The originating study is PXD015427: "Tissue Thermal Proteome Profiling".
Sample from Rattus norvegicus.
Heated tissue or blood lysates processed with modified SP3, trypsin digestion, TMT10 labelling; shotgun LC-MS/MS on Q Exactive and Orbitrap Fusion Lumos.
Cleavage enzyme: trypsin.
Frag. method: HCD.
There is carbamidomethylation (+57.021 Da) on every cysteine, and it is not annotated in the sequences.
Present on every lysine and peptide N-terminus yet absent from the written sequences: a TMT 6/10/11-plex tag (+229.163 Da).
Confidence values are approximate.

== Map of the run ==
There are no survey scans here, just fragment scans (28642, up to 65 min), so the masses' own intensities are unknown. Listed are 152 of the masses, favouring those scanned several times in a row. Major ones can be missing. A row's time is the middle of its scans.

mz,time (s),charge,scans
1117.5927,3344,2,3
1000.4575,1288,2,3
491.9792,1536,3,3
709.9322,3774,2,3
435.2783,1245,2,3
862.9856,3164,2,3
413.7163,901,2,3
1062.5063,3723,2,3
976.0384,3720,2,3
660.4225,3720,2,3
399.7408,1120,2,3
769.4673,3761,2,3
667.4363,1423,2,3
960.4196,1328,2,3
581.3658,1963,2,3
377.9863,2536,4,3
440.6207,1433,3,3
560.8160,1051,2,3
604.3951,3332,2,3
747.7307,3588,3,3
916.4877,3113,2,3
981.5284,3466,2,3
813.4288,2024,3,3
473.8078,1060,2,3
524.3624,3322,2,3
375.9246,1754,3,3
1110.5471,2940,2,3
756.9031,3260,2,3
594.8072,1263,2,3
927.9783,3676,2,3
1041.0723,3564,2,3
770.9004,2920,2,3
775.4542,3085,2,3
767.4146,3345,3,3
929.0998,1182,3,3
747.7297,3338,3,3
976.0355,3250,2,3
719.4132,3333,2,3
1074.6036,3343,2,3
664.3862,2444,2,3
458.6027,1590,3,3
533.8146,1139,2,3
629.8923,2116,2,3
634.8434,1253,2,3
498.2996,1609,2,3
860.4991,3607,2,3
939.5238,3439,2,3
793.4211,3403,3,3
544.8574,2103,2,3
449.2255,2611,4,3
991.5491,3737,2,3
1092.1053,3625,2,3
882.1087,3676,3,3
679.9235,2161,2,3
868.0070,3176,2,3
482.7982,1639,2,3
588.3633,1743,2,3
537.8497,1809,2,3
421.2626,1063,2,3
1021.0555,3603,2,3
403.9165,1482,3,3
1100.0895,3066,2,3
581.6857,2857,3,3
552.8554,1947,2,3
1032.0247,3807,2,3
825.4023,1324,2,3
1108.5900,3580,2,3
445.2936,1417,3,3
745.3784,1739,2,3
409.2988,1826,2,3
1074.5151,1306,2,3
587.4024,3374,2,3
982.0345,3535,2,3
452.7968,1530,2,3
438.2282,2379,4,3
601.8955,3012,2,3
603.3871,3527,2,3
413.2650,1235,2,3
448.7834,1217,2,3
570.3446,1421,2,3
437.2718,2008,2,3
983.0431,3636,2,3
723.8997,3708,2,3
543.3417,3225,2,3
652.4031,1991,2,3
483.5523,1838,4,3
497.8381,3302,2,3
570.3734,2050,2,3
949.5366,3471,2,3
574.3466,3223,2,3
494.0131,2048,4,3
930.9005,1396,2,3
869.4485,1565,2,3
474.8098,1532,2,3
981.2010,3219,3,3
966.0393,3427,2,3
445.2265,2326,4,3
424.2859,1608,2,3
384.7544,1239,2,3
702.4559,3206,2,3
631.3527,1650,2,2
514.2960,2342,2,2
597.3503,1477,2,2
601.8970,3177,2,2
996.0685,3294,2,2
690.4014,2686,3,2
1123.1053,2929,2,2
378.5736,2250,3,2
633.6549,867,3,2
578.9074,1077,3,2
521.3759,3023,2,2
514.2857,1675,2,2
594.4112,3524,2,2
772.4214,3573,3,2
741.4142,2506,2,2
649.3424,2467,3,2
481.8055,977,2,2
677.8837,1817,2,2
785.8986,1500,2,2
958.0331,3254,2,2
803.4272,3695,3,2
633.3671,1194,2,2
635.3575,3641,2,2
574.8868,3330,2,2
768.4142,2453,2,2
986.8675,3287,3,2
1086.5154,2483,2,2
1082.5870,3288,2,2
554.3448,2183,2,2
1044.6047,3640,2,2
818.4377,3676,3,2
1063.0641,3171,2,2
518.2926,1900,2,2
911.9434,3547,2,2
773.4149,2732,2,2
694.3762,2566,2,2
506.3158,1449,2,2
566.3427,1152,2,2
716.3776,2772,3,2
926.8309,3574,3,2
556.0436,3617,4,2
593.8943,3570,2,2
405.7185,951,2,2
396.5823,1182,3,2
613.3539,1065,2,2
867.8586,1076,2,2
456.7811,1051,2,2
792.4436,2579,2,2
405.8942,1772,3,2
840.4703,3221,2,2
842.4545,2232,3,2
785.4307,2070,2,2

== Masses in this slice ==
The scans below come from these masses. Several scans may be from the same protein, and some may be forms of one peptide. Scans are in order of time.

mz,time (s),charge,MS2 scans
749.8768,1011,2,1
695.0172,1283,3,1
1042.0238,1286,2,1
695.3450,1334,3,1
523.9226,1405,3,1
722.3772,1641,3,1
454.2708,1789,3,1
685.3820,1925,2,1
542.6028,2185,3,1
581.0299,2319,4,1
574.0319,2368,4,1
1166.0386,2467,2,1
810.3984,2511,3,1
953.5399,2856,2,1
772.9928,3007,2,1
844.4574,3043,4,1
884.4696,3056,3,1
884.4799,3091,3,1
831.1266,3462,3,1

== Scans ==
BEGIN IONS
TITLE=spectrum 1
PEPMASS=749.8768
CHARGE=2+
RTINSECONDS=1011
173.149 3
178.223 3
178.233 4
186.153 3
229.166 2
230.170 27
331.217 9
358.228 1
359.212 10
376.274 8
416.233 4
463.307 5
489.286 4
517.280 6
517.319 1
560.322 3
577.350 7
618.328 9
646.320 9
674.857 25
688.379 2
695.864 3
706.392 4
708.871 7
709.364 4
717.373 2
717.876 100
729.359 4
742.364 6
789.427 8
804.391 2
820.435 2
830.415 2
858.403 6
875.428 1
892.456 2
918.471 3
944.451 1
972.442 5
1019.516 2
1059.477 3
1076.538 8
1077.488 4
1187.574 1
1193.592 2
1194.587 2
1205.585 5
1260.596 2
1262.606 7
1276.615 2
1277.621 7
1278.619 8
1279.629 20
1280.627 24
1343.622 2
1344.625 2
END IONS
Best hit: EGTEM[Oxidation]ENSK, probability 99%
From: Nucleotide exchange factor SIL1 (Sil1, Q6P6S4)
Explained peaks: 230.170 (whole tag); 331.217 (a1); 359.212 (b1); 376.274 (y1); 416.233 (b2); 463.307 (y2); 489.286 (a3); 517.280 (b3); 560.322 (y3-NH3); 577.350 (y3); 618.328 (a4); 646.320 (b4); 688.379 (y4-H2O); 706.392 (y4); 717.876 (precursor-CH4SO++); 729.359 (b5-CH4SO); 789.427 (y5-CH4SO); 858.403 (b6-CH4SO); 918.471 (y6-CH4SO); 972.442 (b7-CH4SO); 1019.516 (y7-CH4SO); 1059.477 (b8-CH4SO); 1076.538 (y8-CH4SO)

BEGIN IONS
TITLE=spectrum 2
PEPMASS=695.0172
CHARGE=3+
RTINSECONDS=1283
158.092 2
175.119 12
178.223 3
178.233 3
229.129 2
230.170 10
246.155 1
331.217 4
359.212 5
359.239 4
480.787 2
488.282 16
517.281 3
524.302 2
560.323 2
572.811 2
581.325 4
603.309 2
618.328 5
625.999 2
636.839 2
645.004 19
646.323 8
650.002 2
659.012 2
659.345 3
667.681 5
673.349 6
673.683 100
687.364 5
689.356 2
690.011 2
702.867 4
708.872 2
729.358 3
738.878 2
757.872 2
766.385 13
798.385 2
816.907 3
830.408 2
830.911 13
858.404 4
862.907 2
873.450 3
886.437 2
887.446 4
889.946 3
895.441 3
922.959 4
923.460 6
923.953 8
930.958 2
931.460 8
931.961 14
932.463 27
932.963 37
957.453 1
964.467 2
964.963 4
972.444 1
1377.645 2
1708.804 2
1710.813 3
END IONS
Relative to scan 1, this peptide measures about 584.29 Da heavier. Recurring here: scan 1's b1, b3 and b4.
Best hit: EGTEM[Oxidation]ENSKDELAR, probability 99%
From: Nucleotide exchange factor SIL1 (Sil1, Q6P6S4)
Explained peaks: 158.092 (y1-NH3); 175.119 (y1); 229.129 (y2-NH3); 230.170 (whole tag); 246.155 (y2); 331.217 (a1); 359.212 (b1); 359.239 (y3); 480.787 (y6++); 488.282 (y4); 517.281 (b3); 524.302 (y7++); 572.811 (y8-NH3++); 581.325 (y8++); 603.309 (y5); 618.328 (a4); 636.839 (y9-H2O++); 646.323 (b4); 673.683 (precursor-CH4SO+++); 729.358 (b5-CH4SO); 798.385 (b10++); 858.404 (b6-CH4SO); 862.907 (b11++); 972.444 (b7-CH4SO)

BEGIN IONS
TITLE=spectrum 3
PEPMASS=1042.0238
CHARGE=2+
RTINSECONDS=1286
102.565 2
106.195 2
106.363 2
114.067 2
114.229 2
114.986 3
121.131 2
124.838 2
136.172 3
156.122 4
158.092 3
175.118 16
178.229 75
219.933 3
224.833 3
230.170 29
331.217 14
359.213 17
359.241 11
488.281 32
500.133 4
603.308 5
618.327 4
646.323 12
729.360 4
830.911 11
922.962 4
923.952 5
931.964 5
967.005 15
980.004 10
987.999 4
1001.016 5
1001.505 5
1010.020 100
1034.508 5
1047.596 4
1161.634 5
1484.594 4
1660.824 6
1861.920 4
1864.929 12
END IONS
The same neutral mass as scan 2, in a different charge state and at about the same time. Recurring here: that scan's b1, b4, y1, y3, y4 and y5.
Best hit: EGTEM[Oxidation]ENSKDELAR, probability 99%
From: Nucleotide exchange factor SIL1 (Sil1, Q6P6S4)
Explained peaks: 158.092 (y1-NH3); 175.118 (y1); 230.170 (whole tag); 331.217 (a1); 359.213 (b1); 359.241 (y3); 488.281 (y4); 603.308 (y5); 618.327 (a4); 646.323 (b4); 729.360 (b5-CH4SO); 1010.020 (precursor-CH4SO++); 1047.596 (y7); 1161.634 (y8); 1660.824 (y13-CH4SO)

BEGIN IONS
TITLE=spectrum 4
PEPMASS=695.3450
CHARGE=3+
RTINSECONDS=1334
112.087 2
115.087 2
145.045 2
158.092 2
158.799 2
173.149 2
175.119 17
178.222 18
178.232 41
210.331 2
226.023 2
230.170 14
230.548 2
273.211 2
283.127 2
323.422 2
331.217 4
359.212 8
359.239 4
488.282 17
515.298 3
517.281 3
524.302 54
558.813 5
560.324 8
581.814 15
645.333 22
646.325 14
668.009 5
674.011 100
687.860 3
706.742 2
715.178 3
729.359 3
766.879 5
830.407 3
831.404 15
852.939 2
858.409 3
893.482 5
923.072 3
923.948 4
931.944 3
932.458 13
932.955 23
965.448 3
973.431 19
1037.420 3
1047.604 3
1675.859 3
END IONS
Relative to scan 3, the neutral mass is about 0.98 Da heavier. The peaks in common include scan 3's b1, b4, y1, y3, y4 and y7.
Best hit: EGTEM[Oxidation]EN[Deamidated]SKDELAR, probability 90%
From: Nucleotide exchange factor SIL1 (Sil1, Q6P6S4)
Explained peaks: 112.087 (immonium R-NH3); 158.092 (y1-NH3); 175.119 (y1); 230.170 (whole tag); 331.217 (a1); 359.212 (b1); 359.239 (y3); 488.282 (y4); 515.298 (y7-H2O++); 517.281 (b3); 524.302 (y7++); 560.324 (int N[Deamidated]SK); 581.814 (y8++); 646.325 (b4); 674.011 (precursor-CH4SO+++); 729.359 (b5-CH4SO); 858.409 (b6-CH4SO); 973.431 (b7-CH4SO); 1037.420 (b7); 1047.604 (y7)

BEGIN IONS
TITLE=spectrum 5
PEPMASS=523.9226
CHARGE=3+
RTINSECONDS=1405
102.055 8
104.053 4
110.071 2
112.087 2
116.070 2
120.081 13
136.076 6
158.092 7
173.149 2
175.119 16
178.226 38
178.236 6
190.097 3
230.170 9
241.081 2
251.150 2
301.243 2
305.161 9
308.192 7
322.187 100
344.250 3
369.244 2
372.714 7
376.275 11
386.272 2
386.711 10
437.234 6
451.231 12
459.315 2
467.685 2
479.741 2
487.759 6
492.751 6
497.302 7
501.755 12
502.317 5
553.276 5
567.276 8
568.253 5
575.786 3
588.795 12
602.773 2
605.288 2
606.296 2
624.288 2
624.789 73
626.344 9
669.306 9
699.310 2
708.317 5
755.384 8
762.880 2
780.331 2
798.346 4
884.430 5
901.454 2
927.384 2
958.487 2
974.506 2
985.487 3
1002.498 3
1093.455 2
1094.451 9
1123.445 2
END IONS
Best hit: RQEEETMDFR, probability 99%
From: RAC-alpha serine/threonine-protein kinase (Akt1, P47196)
Explained peaks: 102.055 (immonium E); 104.053 (immonium M); 112.087 (immonium R-NH3); 120.081 (immonium F); 158.092 (y1-NH3); 175.119 (y1); 230.170 (whole tag); 305.161 (y2-NH3); 322.187 (y2); 386.272 (b1); 386.711 (b4++); 451.231 (b5++); 492.751 (b6-H2O++); 497.302 (b2-NH3); 501.755 (b6++); 567.276 (b7++); 568.253 (y4); 624.789 (b8++); 626.344 (b3-NH3); 669.306 (y5); 755.384 (b4-NH3); 780.331 (y6-H2O); 798.346 (y6); 884.430 (b5-NH3); 901.454 (b5); 927.384 (y7); 974.506 (a6); 985.487 (b6-NH3); 1002.498 (b6)

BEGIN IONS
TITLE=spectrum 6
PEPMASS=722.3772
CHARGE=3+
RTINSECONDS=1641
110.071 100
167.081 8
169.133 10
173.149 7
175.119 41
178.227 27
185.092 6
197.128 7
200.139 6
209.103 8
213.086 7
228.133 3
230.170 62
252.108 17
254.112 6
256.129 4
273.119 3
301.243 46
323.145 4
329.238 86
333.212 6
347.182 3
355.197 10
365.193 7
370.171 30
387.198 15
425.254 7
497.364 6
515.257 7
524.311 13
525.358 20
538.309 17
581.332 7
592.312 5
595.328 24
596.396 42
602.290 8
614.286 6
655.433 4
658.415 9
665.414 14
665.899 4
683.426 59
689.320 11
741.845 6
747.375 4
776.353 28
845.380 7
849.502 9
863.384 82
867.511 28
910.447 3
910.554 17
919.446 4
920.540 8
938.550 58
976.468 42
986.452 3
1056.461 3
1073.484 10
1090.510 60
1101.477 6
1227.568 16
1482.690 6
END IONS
Best hit: VPVASPSAHNISSSSGAPDR, probability 99%
From: Serine/threonine-protein kinase MARK2 (Mark2, O08679)
Explained peaks: 110.071 (immonium H); 167.081 (int SP-H2O); 169.133 (int PV-CO); 175.119 (y1); 185.092 (int SP); 197.128 (int PV); 200.139 (int NI-CO); 209.103 (int AH); 213.086 (int PD); 228.133 (int NI); 230.170 (whole tag); 252.108 (int HN); 256.129 (int ASP); 273.119 (y2-NH3); 301.243 (a1); 323.145 (int AHN); 329.238 (b1); 355.197 (int PVAS); 365.193 (int HNI); 370.171 (y3-NH3); 387.198 (y3); 497.364 (a3); 515.257 (y5); 525.358 (b3); 538.309 (b9++); 595.328 (b10++); 596.396 (b4); 602.290 (y6); 614.286 (y12++); 655.433 (a5); 665.414 (b5-H2O); 683.426 (b5); 689.320 (y7); 741.845 (y15++); 776.353 (y8); 845.380 (y9-H2O); 849.502 (b7-H2O); 863.384 (y9); 867.511 (b7); 910.554 (a8); 920.540 (b8-H2O); 938.550 (b8); 976.468 (y10); 1073.484 (y11-NH3); 1090.510 (y11); 1227.568 (y12); 1482.690 (y15)

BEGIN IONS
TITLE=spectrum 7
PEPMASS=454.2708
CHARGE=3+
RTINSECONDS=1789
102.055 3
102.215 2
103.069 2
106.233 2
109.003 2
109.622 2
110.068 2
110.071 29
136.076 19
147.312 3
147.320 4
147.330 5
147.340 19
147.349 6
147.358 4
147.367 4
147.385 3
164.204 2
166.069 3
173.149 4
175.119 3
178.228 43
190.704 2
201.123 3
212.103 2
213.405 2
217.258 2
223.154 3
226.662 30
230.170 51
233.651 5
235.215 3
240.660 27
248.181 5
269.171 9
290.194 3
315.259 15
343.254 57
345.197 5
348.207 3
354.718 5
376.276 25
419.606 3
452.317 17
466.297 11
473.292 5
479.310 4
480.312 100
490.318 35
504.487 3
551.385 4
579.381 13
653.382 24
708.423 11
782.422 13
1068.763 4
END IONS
Best hit: LHVEYNK, probability 99%
From: PHD finger protein 14 (Phf14, A0A0G2K7P2)
Explained peaks: 102.055 (immonium E); 110.071 (immonium H); 136.076 (immonium Y); 230.170 (whole tag); 240.660 (b2++); 290.194 (b3++); 315.259 (a1); 343.254 (b1); 354.718 (b4++); 376.276 (y1); 452.317 (a2); 473.292 (y2-NH3); 480.312 (b2); 490.318 (y2); 551.385 (a3); 579.381 (b3); 653.382 (y3); 708.423 (b4); 782.422 (y4)

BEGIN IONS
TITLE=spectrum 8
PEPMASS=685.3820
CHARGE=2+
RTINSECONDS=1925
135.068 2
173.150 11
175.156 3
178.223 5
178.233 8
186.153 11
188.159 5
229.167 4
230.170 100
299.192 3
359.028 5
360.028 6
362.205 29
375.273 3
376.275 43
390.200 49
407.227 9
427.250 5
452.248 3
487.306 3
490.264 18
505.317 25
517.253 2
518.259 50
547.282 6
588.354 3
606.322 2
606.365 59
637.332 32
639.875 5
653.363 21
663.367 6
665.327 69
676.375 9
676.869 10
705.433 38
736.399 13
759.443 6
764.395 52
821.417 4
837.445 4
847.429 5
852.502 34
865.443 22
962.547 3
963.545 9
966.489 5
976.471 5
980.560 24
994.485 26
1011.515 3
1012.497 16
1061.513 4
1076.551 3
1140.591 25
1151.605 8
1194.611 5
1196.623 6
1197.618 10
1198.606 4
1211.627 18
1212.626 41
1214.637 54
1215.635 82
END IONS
Best hit: CQFVTEK, probability 99%
From: Fructose-bisphosphate aldolase C (Aldoc, P09117)
Explained peaks: 230.170 (whole tag); 362.205 (a1); 376.275 (y1); 390.200 (b1); 487.306 (y2-H2O); 490.264 (a2); 505.317 (y2); 518.259 (b2); 588.354 (y3-H2O); 606.365 (y3); 637.332 (a3); 665.327 (b3); 676.375 (precursor-H2O++); 676.869 (precursor-NH3++); 705.433 (y4); 736.399 (a4); 764.395 (b4); 837.445 (a5); 847.429 (b5-H2O); 852.502 (y5); 865.443 (b5); 962.547 (y6-H2O); 966.489 (a6); 976.471 (b6-H2O); 980.560 (y6); 994.485 (b6)

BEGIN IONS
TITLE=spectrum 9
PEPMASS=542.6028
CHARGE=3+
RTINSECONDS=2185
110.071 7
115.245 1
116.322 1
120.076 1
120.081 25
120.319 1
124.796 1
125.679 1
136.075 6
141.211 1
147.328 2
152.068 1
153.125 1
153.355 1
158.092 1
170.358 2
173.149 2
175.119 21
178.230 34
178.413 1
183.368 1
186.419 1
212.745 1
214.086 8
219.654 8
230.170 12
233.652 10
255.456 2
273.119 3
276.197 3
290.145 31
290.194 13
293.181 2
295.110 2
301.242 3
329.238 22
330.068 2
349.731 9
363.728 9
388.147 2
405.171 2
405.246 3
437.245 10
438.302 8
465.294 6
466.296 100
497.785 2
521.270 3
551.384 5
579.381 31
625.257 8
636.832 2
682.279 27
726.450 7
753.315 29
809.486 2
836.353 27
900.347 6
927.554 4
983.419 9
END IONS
Best hit: VHLFM[Oxidation]AGGYDDR, probability 99%
From: Alpha-1,3/1,6-mannosyltransferase ALG2 (Alg2, A6KJG8)
Explained peaks: 110.071 (immonium H); 120.081 (immonium F); 136.075 (immonium Y); 158.092 (y1-NH3); 175.119 (y1); 230.170 (whole tag); 233.652 (b2++); 273.119 (y2-NH3); 290.145 (y2); 290.194 (b3++); 295.110 (int FM[Oxidation]); 301.242 (a1); 329.238 (b1); 363.728 (b4++); 388.147 (y3-NH3); 405.171 (y3); 437.245 (b5++); 438.302 (a2); 466.296 (b2); 521.270 (precursor-CH4SO+++); 551.384 (a3); 579.381 (b3); 625.257 (y5); 682.279 (y6); 726.450 (b4); 753.315 (y7); 809.486 (b5-CH4SO); 836.353 (y8-CH4SO); 900.347 (y8); 983.419 (y9-CH4SO)

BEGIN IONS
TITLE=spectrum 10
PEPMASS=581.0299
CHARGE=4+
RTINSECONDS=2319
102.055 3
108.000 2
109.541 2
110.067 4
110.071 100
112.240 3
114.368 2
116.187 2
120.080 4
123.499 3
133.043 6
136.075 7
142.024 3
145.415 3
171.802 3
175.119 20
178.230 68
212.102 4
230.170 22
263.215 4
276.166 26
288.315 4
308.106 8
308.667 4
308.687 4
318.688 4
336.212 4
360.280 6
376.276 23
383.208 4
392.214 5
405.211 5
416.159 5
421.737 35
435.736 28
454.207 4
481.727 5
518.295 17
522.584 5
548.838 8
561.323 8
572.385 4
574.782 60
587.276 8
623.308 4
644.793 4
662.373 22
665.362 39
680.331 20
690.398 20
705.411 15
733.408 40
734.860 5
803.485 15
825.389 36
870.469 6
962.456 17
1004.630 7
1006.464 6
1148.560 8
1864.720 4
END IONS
Best hit: IW[Dioxidation]TAHYDPNHCFIETR, probability 90%
From: Alpha-1,3/1,6-mannosyltransferase ALG2 (Alg2, A6KJG8)
Explained peaks: 102.055 (immonium E); 110.071 (immonium H); 120.080 (immonium F); 133.043 (immonium C(cam)); 136.075 (immonium Y); 175.119 (y1); 212.102 (int PN); 230.170 (whole tag); 276.166 (y2); 308.106 (int CF); 405.211 (y3); 416.159 (int HYD); 435.736 (b5++); 481.727 (y7++); 518.295 (y4); 561.323 (b2); 574.782 (b7++); 587.276 (y9++); 623.308 (b8++); 644.793 (y10++); 662.373 (b3); 665.362 (y5); 680.331 (b9++); 705.411 (a4); 733.408 (b4); 825.389 (y6); 870.469 (b5); 962.456 (y7); 1148.560 (b7)

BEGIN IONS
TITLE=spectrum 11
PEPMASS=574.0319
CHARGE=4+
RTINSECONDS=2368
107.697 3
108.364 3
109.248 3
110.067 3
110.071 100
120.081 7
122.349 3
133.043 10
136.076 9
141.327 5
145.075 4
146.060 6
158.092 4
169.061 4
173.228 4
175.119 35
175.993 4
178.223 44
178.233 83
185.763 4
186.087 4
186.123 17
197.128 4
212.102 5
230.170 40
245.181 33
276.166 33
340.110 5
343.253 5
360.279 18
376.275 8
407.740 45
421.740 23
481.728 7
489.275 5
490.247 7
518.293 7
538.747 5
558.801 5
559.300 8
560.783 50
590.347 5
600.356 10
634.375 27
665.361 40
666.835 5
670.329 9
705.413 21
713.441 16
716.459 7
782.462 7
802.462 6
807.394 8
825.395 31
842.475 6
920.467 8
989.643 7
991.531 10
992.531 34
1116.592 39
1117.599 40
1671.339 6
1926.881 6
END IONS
Compared with scan 10, this peptide measures about 27.99 Da lighter. Shared peaks include that scan's y1, y2, y4, y5, y6 and y7++. Moved by the same mass, divided by the ion's charge: that scan's b3 to 634.375, b4 to 705.413, b5 to 842.475, b5++ to 421.740, b7++ to 560.783.
Best hit: IW[Trp->Kynurenin]TAHYDPNHCFIETR, probability 90%
From: Alpha-1,3/1,6-mannosyltransferase ALG2 (Alg2, A6KJG8)
Explained peaks: 110.071 (immonium H); 120.081 (immonium F); 133.043 (immonium C(cam)); 136.076 (immonium Y); 158.092 (y1-NH3); 175.119 (y1); 212.102 (int PN); 230.170 (whole tag); 276.166 (y2); 343.253 (b1); 421.740 (b5++); 481.728 (y7++); 490.247 (b10+++); 518.293 (y4); 538.747 (y8++); 560.783 (b7++); 634.375 (b3); 665.361 (y5); 705.413 (b4); 825.395 (y6); 842.475 (b5)

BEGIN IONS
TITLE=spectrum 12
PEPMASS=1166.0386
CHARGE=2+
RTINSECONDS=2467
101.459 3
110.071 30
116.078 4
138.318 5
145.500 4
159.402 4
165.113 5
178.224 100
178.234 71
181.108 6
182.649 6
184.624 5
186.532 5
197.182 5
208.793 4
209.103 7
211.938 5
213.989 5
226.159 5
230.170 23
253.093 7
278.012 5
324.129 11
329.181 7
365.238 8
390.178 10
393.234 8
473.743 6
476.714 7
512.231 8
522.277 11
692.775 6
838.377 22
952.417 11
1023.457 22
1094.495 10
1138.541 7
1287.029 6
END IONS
Best hit: YEGSGDGGAAAQ[Deamidated]SLYVANHAY, probability 60%; alternatively YEGSGDGGAAAQSLYVAN[Deamidated]HAY, probability 20%
From: Fructose-bisphosphate aldolase C (Aldoc, P09117), if the peptide is right
Explained peaks, assuming the first: 110.071 (immonium H); 230.170 (whole tag); 365.238 (a1); 390.178 (y3); 393.234 (b1); 522.277 (b2); 838.377 (b6); 952.417 (b8); 1023.457 (b9); 1094.495 (b10)

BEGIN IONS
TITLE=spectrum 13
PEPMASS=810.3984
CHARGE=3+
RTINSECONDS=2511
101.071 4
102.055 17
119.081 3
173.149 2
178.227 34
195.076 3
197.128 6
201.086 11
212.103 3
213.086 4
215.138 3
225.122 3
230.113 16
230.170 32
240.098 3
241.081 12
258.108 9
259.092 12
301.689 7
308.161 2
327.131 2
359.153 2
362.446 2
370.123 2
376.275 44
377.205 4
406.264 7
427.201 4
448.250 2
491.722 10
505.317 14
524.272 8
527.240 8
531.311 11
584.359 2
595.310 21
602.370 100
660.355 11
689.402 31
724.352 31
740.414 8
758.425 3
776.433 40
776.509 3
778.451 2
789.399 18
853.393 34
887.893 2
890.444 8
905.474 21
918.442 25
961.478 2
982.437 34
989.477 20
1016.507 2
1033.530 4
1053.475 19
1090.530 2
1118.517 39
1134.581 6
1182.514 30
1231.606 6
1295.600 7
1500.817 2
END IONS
Best hit: M[Oxidation]FAEEEAELTQESSPEK, probability 99%
From: Nucleotide exchange factor SIL1 (Sil1, Q6P6S4)
Explained peaks: 101.071 (immonium Q); 102.055 (immonium E); 197.128 (int LT-H2O); 201.086 (int AE); 212.103 (int TQ-H2O); 215.138 (int LT); 230.113 (int TQ); 230.170 (whole tag); 240.098 (int QE-H2O); 241.081 (int EE-H2O); 258.108 (int QE); 259.092 (int EE); 301.689 (y3++); 359.153 (int TQE); 376.275 (y1); 377.205 (b1); 505.317 (y2); 524.272 (b2); 531.311 (b3-CH4SO); 584.359 (y3-H2O); 595.310 (b3); 602.370 (y3); 660.355 (b4-CH4SO); 689.402 (y4); 724.352 (b4); 758.425 (y5-H2O); 776.433 (y5); 789.399 (b5-CH4SO); 853.393 (b5); 905.474 (y6); 918.442 (b6-CH4SO); 982.437 (b6); 989.477 (b7-CH4SO); 1016.507 (y7-NH3); 1033.530 (y7); 1053.475 (b7); 1118.517 (b8-CH4SO); 1134.581 (y8); 1182.514 (b8); 1231.606 (b9-CH4SO); 1295.600 (b9)

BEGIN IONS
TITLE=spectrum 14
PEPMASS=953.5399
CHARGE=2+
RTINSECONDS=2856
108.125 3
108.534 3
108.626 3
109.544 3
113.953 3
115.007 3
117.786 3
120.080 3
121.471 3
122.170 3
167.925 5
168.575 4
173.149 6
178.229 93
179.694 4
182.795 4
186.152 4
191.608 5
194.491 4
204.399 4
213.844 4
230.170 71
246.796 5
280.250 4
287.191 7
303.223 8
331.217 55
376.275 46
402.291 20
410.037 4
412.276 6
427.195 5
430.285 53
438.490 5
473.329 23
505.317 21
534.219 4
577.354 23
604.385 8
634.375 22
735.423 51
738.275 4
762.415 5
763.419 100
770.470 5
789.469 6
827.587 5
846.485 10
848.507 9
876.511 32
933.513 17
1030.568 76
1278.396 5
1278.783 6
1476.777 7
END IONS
Best hit: TVFGELPSGGGAVEK, probability 99%
From: Galactose mutarotase (Galm, Q66HG4)
Explained peaks: 120.080 (immonium F); 230.170 (whole tag); 303.223 (a1); 331.217 (b1); 376.275 (y1); 402.291 (a2); 412.276 (b2-H2O); 427.195 (int PSGGGA); 430.285 (b2); 505.317 (y2); 577.354 (b3); 604.385 (y3); 634.375 (b4); 735.423 (a5); 763.419 (b5); 789.469 (y6); 846.485 (y7); 933.513 (y8); 1030.568 (y9); 1476.777 (y13)

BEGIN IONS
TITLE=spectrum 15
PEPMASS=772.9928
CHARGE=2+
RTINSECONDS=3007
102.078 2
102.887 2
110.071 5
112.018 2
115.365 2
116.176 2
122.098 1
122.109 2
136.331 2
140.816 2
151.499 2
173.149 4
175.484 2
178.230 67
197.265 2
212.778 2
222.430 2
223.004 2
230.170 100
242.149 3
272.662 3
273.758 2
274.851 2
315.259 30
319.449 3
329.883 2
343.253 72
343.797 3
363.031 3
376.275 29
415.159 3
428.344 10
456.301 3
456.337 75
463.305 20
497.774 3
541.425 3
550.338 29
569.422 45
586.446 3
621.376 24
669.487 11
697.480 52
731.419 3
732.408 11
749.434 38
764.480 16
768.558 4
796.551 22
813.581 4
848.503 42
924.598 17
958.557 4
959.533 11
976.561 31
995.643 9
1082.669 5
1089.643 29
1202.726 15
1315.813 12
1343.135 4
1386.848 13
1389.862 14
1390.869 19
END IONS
Best hit: LLLQVQASSK, probability 99%
From: ADP/ATP translocase (Slc25a31, A0ABK0LYI4)
Explained peaks: 230.170 (whole tag); 242.149 (int LQ); 315.259 (a1); 343.253 (b1); 376.275 (y1); 428.344 (a2); 456.337 (b2); 463.305 (y2); 541.425 (a3); 550.338 (y3); 569.422 (b3); 621.376 (y4); 669.487 (a4); 697.480 (b4); 731.419 (y5-H2O); 732.408 (y5-NH3); 749.434 (y5); 764.480 (precursor-NH3++); 768.558 (a5); 796.551 (b5); 848.503 (y6); 924.598 (b6); 958.557 (y7-H2O); 959.533 (y7-NH3); 976.561 (y7); 995.643 (b7); 1082.669 (b8); 1089.643 (y8); 1202.726 (y9)

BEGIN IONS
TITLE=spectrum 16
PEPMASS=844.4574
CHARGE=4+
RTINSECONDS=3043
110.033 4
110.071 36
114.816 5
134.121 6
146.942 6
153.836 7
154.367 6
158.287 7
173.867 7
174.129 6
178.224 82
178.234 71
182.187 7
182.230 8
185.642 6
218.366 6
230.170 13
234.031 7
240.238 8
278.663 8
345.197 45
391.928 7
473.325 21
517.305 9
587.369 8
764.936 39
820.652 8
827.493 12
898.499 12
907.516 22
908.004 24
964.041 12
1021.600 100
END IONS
Best hit: unknown

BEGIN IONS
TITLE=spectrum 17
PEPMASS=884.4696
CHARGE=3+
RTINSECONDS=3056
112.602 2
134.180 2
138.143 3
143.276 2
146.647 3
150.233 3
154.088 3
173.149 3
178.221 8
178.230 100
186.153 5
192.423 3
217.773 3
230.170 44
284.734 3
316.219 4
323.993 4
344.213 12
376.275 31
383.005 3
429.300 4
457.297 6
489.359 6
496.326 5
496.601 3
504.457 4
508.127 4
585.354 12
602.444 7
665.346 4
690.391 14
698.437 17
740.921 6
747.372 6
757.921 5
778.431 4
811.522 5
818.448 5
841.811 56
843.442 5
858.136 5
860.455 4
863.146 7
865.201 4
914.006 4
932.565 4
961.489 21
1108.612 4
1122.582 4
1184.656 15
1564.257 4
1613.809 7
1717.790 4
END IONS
Best hit: NLQLLM[Oxidation]DRVDEM[Oxidation]SQDIIK, probability 90%
From: Eukaryotic translation initiation factor 3 subunit H (Eif3h, Q6P9U8)
Explained peaks: 230.170 (whole tag); 316.219 (a1); 344.213 (b1); 376.275 (y1); 429.300 (a2); 457.297 (b2); 489.359 (y2); 585.354 (b3); 602.444 (y3); 698.437 (b4); 811.522 (b5); 863.146 (precursor-CH4SO+++); 932.565 (y6)

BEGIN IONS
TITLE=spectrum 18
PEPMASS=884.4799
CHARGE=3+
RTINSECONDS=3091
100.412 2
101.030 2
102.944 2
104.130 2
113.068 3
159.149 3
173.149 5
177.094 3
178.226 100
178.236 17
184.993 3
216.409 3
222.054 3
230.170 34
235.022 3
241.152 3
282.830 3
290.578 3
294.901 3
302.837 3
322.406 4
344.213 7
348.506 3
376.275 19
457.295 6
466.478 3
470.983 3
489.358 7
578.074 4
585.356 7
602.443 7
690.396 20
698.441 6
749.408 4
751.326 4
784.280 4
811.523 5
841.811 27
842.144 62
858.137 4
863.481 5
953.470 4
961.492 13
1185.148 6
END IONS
Same precursor as scan 17. The peaks in common include scan 17's b1, b2, b3, b4, b5, y1, y2 and y3.
Best hit: NLQLLM[Oxidation]DRVDEM[Oxidation]SQDIIK, probability 90%
From: Eukaryotic translation initiation factor 3 subunit H (Eif3h, Q6P9U8)
Explained peaks: 230.170 (whole tag); 344.213 (b1); 376.275 (y1); 457.295 (b2); 489.358 (y2); 585.356 (b3); 602.443 (y3); 698.441 (b4); 811.523 (b5)

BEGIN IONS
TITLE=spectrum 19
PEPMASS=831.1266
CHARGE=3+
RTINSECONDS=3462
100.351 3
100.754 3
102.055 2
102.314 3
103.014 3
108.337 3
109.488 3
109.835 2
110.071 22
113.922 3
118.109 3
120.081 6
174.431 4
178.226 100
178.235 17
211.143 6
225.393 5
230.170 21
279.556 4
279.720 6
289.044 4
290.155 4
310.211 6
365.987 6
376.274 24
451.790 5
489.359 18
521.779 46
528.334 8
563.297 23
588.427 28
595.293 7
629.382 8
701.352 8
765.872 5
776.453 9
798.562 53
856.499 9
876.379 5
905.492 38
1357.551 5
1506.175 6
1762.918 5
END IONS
Best hit: ANITFEHM[Oxidation]FEEVPIVIK, probability 99%
From: Eukaryotic translation initiation factor 3 subunit H (Eif3h, Q6P9U8)
Explained peaks: 102.055 (immonium E); 110.071 (immonium H); 120.081 (immonium F); 211.143 (int PI); 230.170 (whole tag); 310.211 (int VPI); 376.274 (y1); 489.359 (y2); 521.779 (b7++); 528.334 (b3); 588.427 (y3); 595.293 (b8++); 629.382 (b4); 776.453 (b5); 798.562 (y5); 905.492 (b6)

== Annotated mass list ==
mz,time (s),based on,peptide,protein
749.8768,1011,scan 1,EGTEM[Oxidation]ENSK,Sil1
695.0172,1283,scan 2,EGTEM[Oxidation]ENSKDELAR,Sil1
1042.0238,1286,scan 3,EGTEM[Oxidation]ENSKDELAR,Sil1
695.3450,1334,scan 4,EGTEM[Oxidation]EN[Deamidated]SKDELAR,Sil1
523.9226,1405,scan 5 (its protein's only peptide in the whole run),RQEEETMDFR,Akt1 (rests on one peptide)
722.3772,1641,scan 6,VPVASPSAHNISSSSGAPDR,Mark2
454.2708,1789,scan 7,LHVEYNK,Phf14
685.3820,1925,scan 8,CQFVTEK,Aldoc
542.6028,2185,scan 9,VHLFM[Oxidation]AGGYDDR,Alg2
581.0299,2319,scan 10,IW[Dioxidation]TAHYDPNHCFIETR,Alg2
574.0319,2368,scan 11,IW[Trp->Kynurenin]TAHYDPNHCFIETR,Alg2
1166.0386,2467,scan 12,YEGSGDGGAAAQ[Deamidated]SLYVANHAY (uncertain),"Aldoc, if the peptide is right"
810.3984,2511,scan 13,M[Oxidation]FAEEEAELTQESSPEK,Sil1
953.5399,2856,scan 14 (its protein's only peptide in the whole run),TVFGELPSGGGAVEK,Galm (rests on one peptide)
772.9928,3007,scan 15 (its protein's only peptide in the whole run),LLLQVQASSK,Slc25a31 (rests on one peptide)
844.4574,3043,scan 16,unlabelled,-
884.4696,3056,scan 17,NLQLLM[Oxidation]DRVDEM[Oxidation]SQDIIK,Eif3h
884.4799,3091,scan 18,NLQLLM[Oxidation]DRVDEM[Oxidation]SQDIIK,Eif3h
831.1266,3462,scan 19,ANITFEHM[Oxidation]FEEVPIVIK,Eif3h

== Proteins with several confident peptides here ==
- Scans 1, 2, 3, 4 and 13: 3 peptides of Nucleotide exchange factor SIL1 (Sil1, Q6P6S4). These scans cover residues 144-157 and 348-364 of its 465 residues.
- Scans 9, 10 and 11: 2 peptides of Alpha-1,3/1,6-mannosyltransferase ALG2 (Alg2, A6KJG8). These scans cover residues 49-64 and 262-273 of its 415 residues.
- Scans 17, 18 and 19: 2 peptides of Eukaryotic translation initiation factor 3 subunit H (Eif3h, Q6P9U8). These scans cover residues 190-206 and 242-259 of its 352 residues.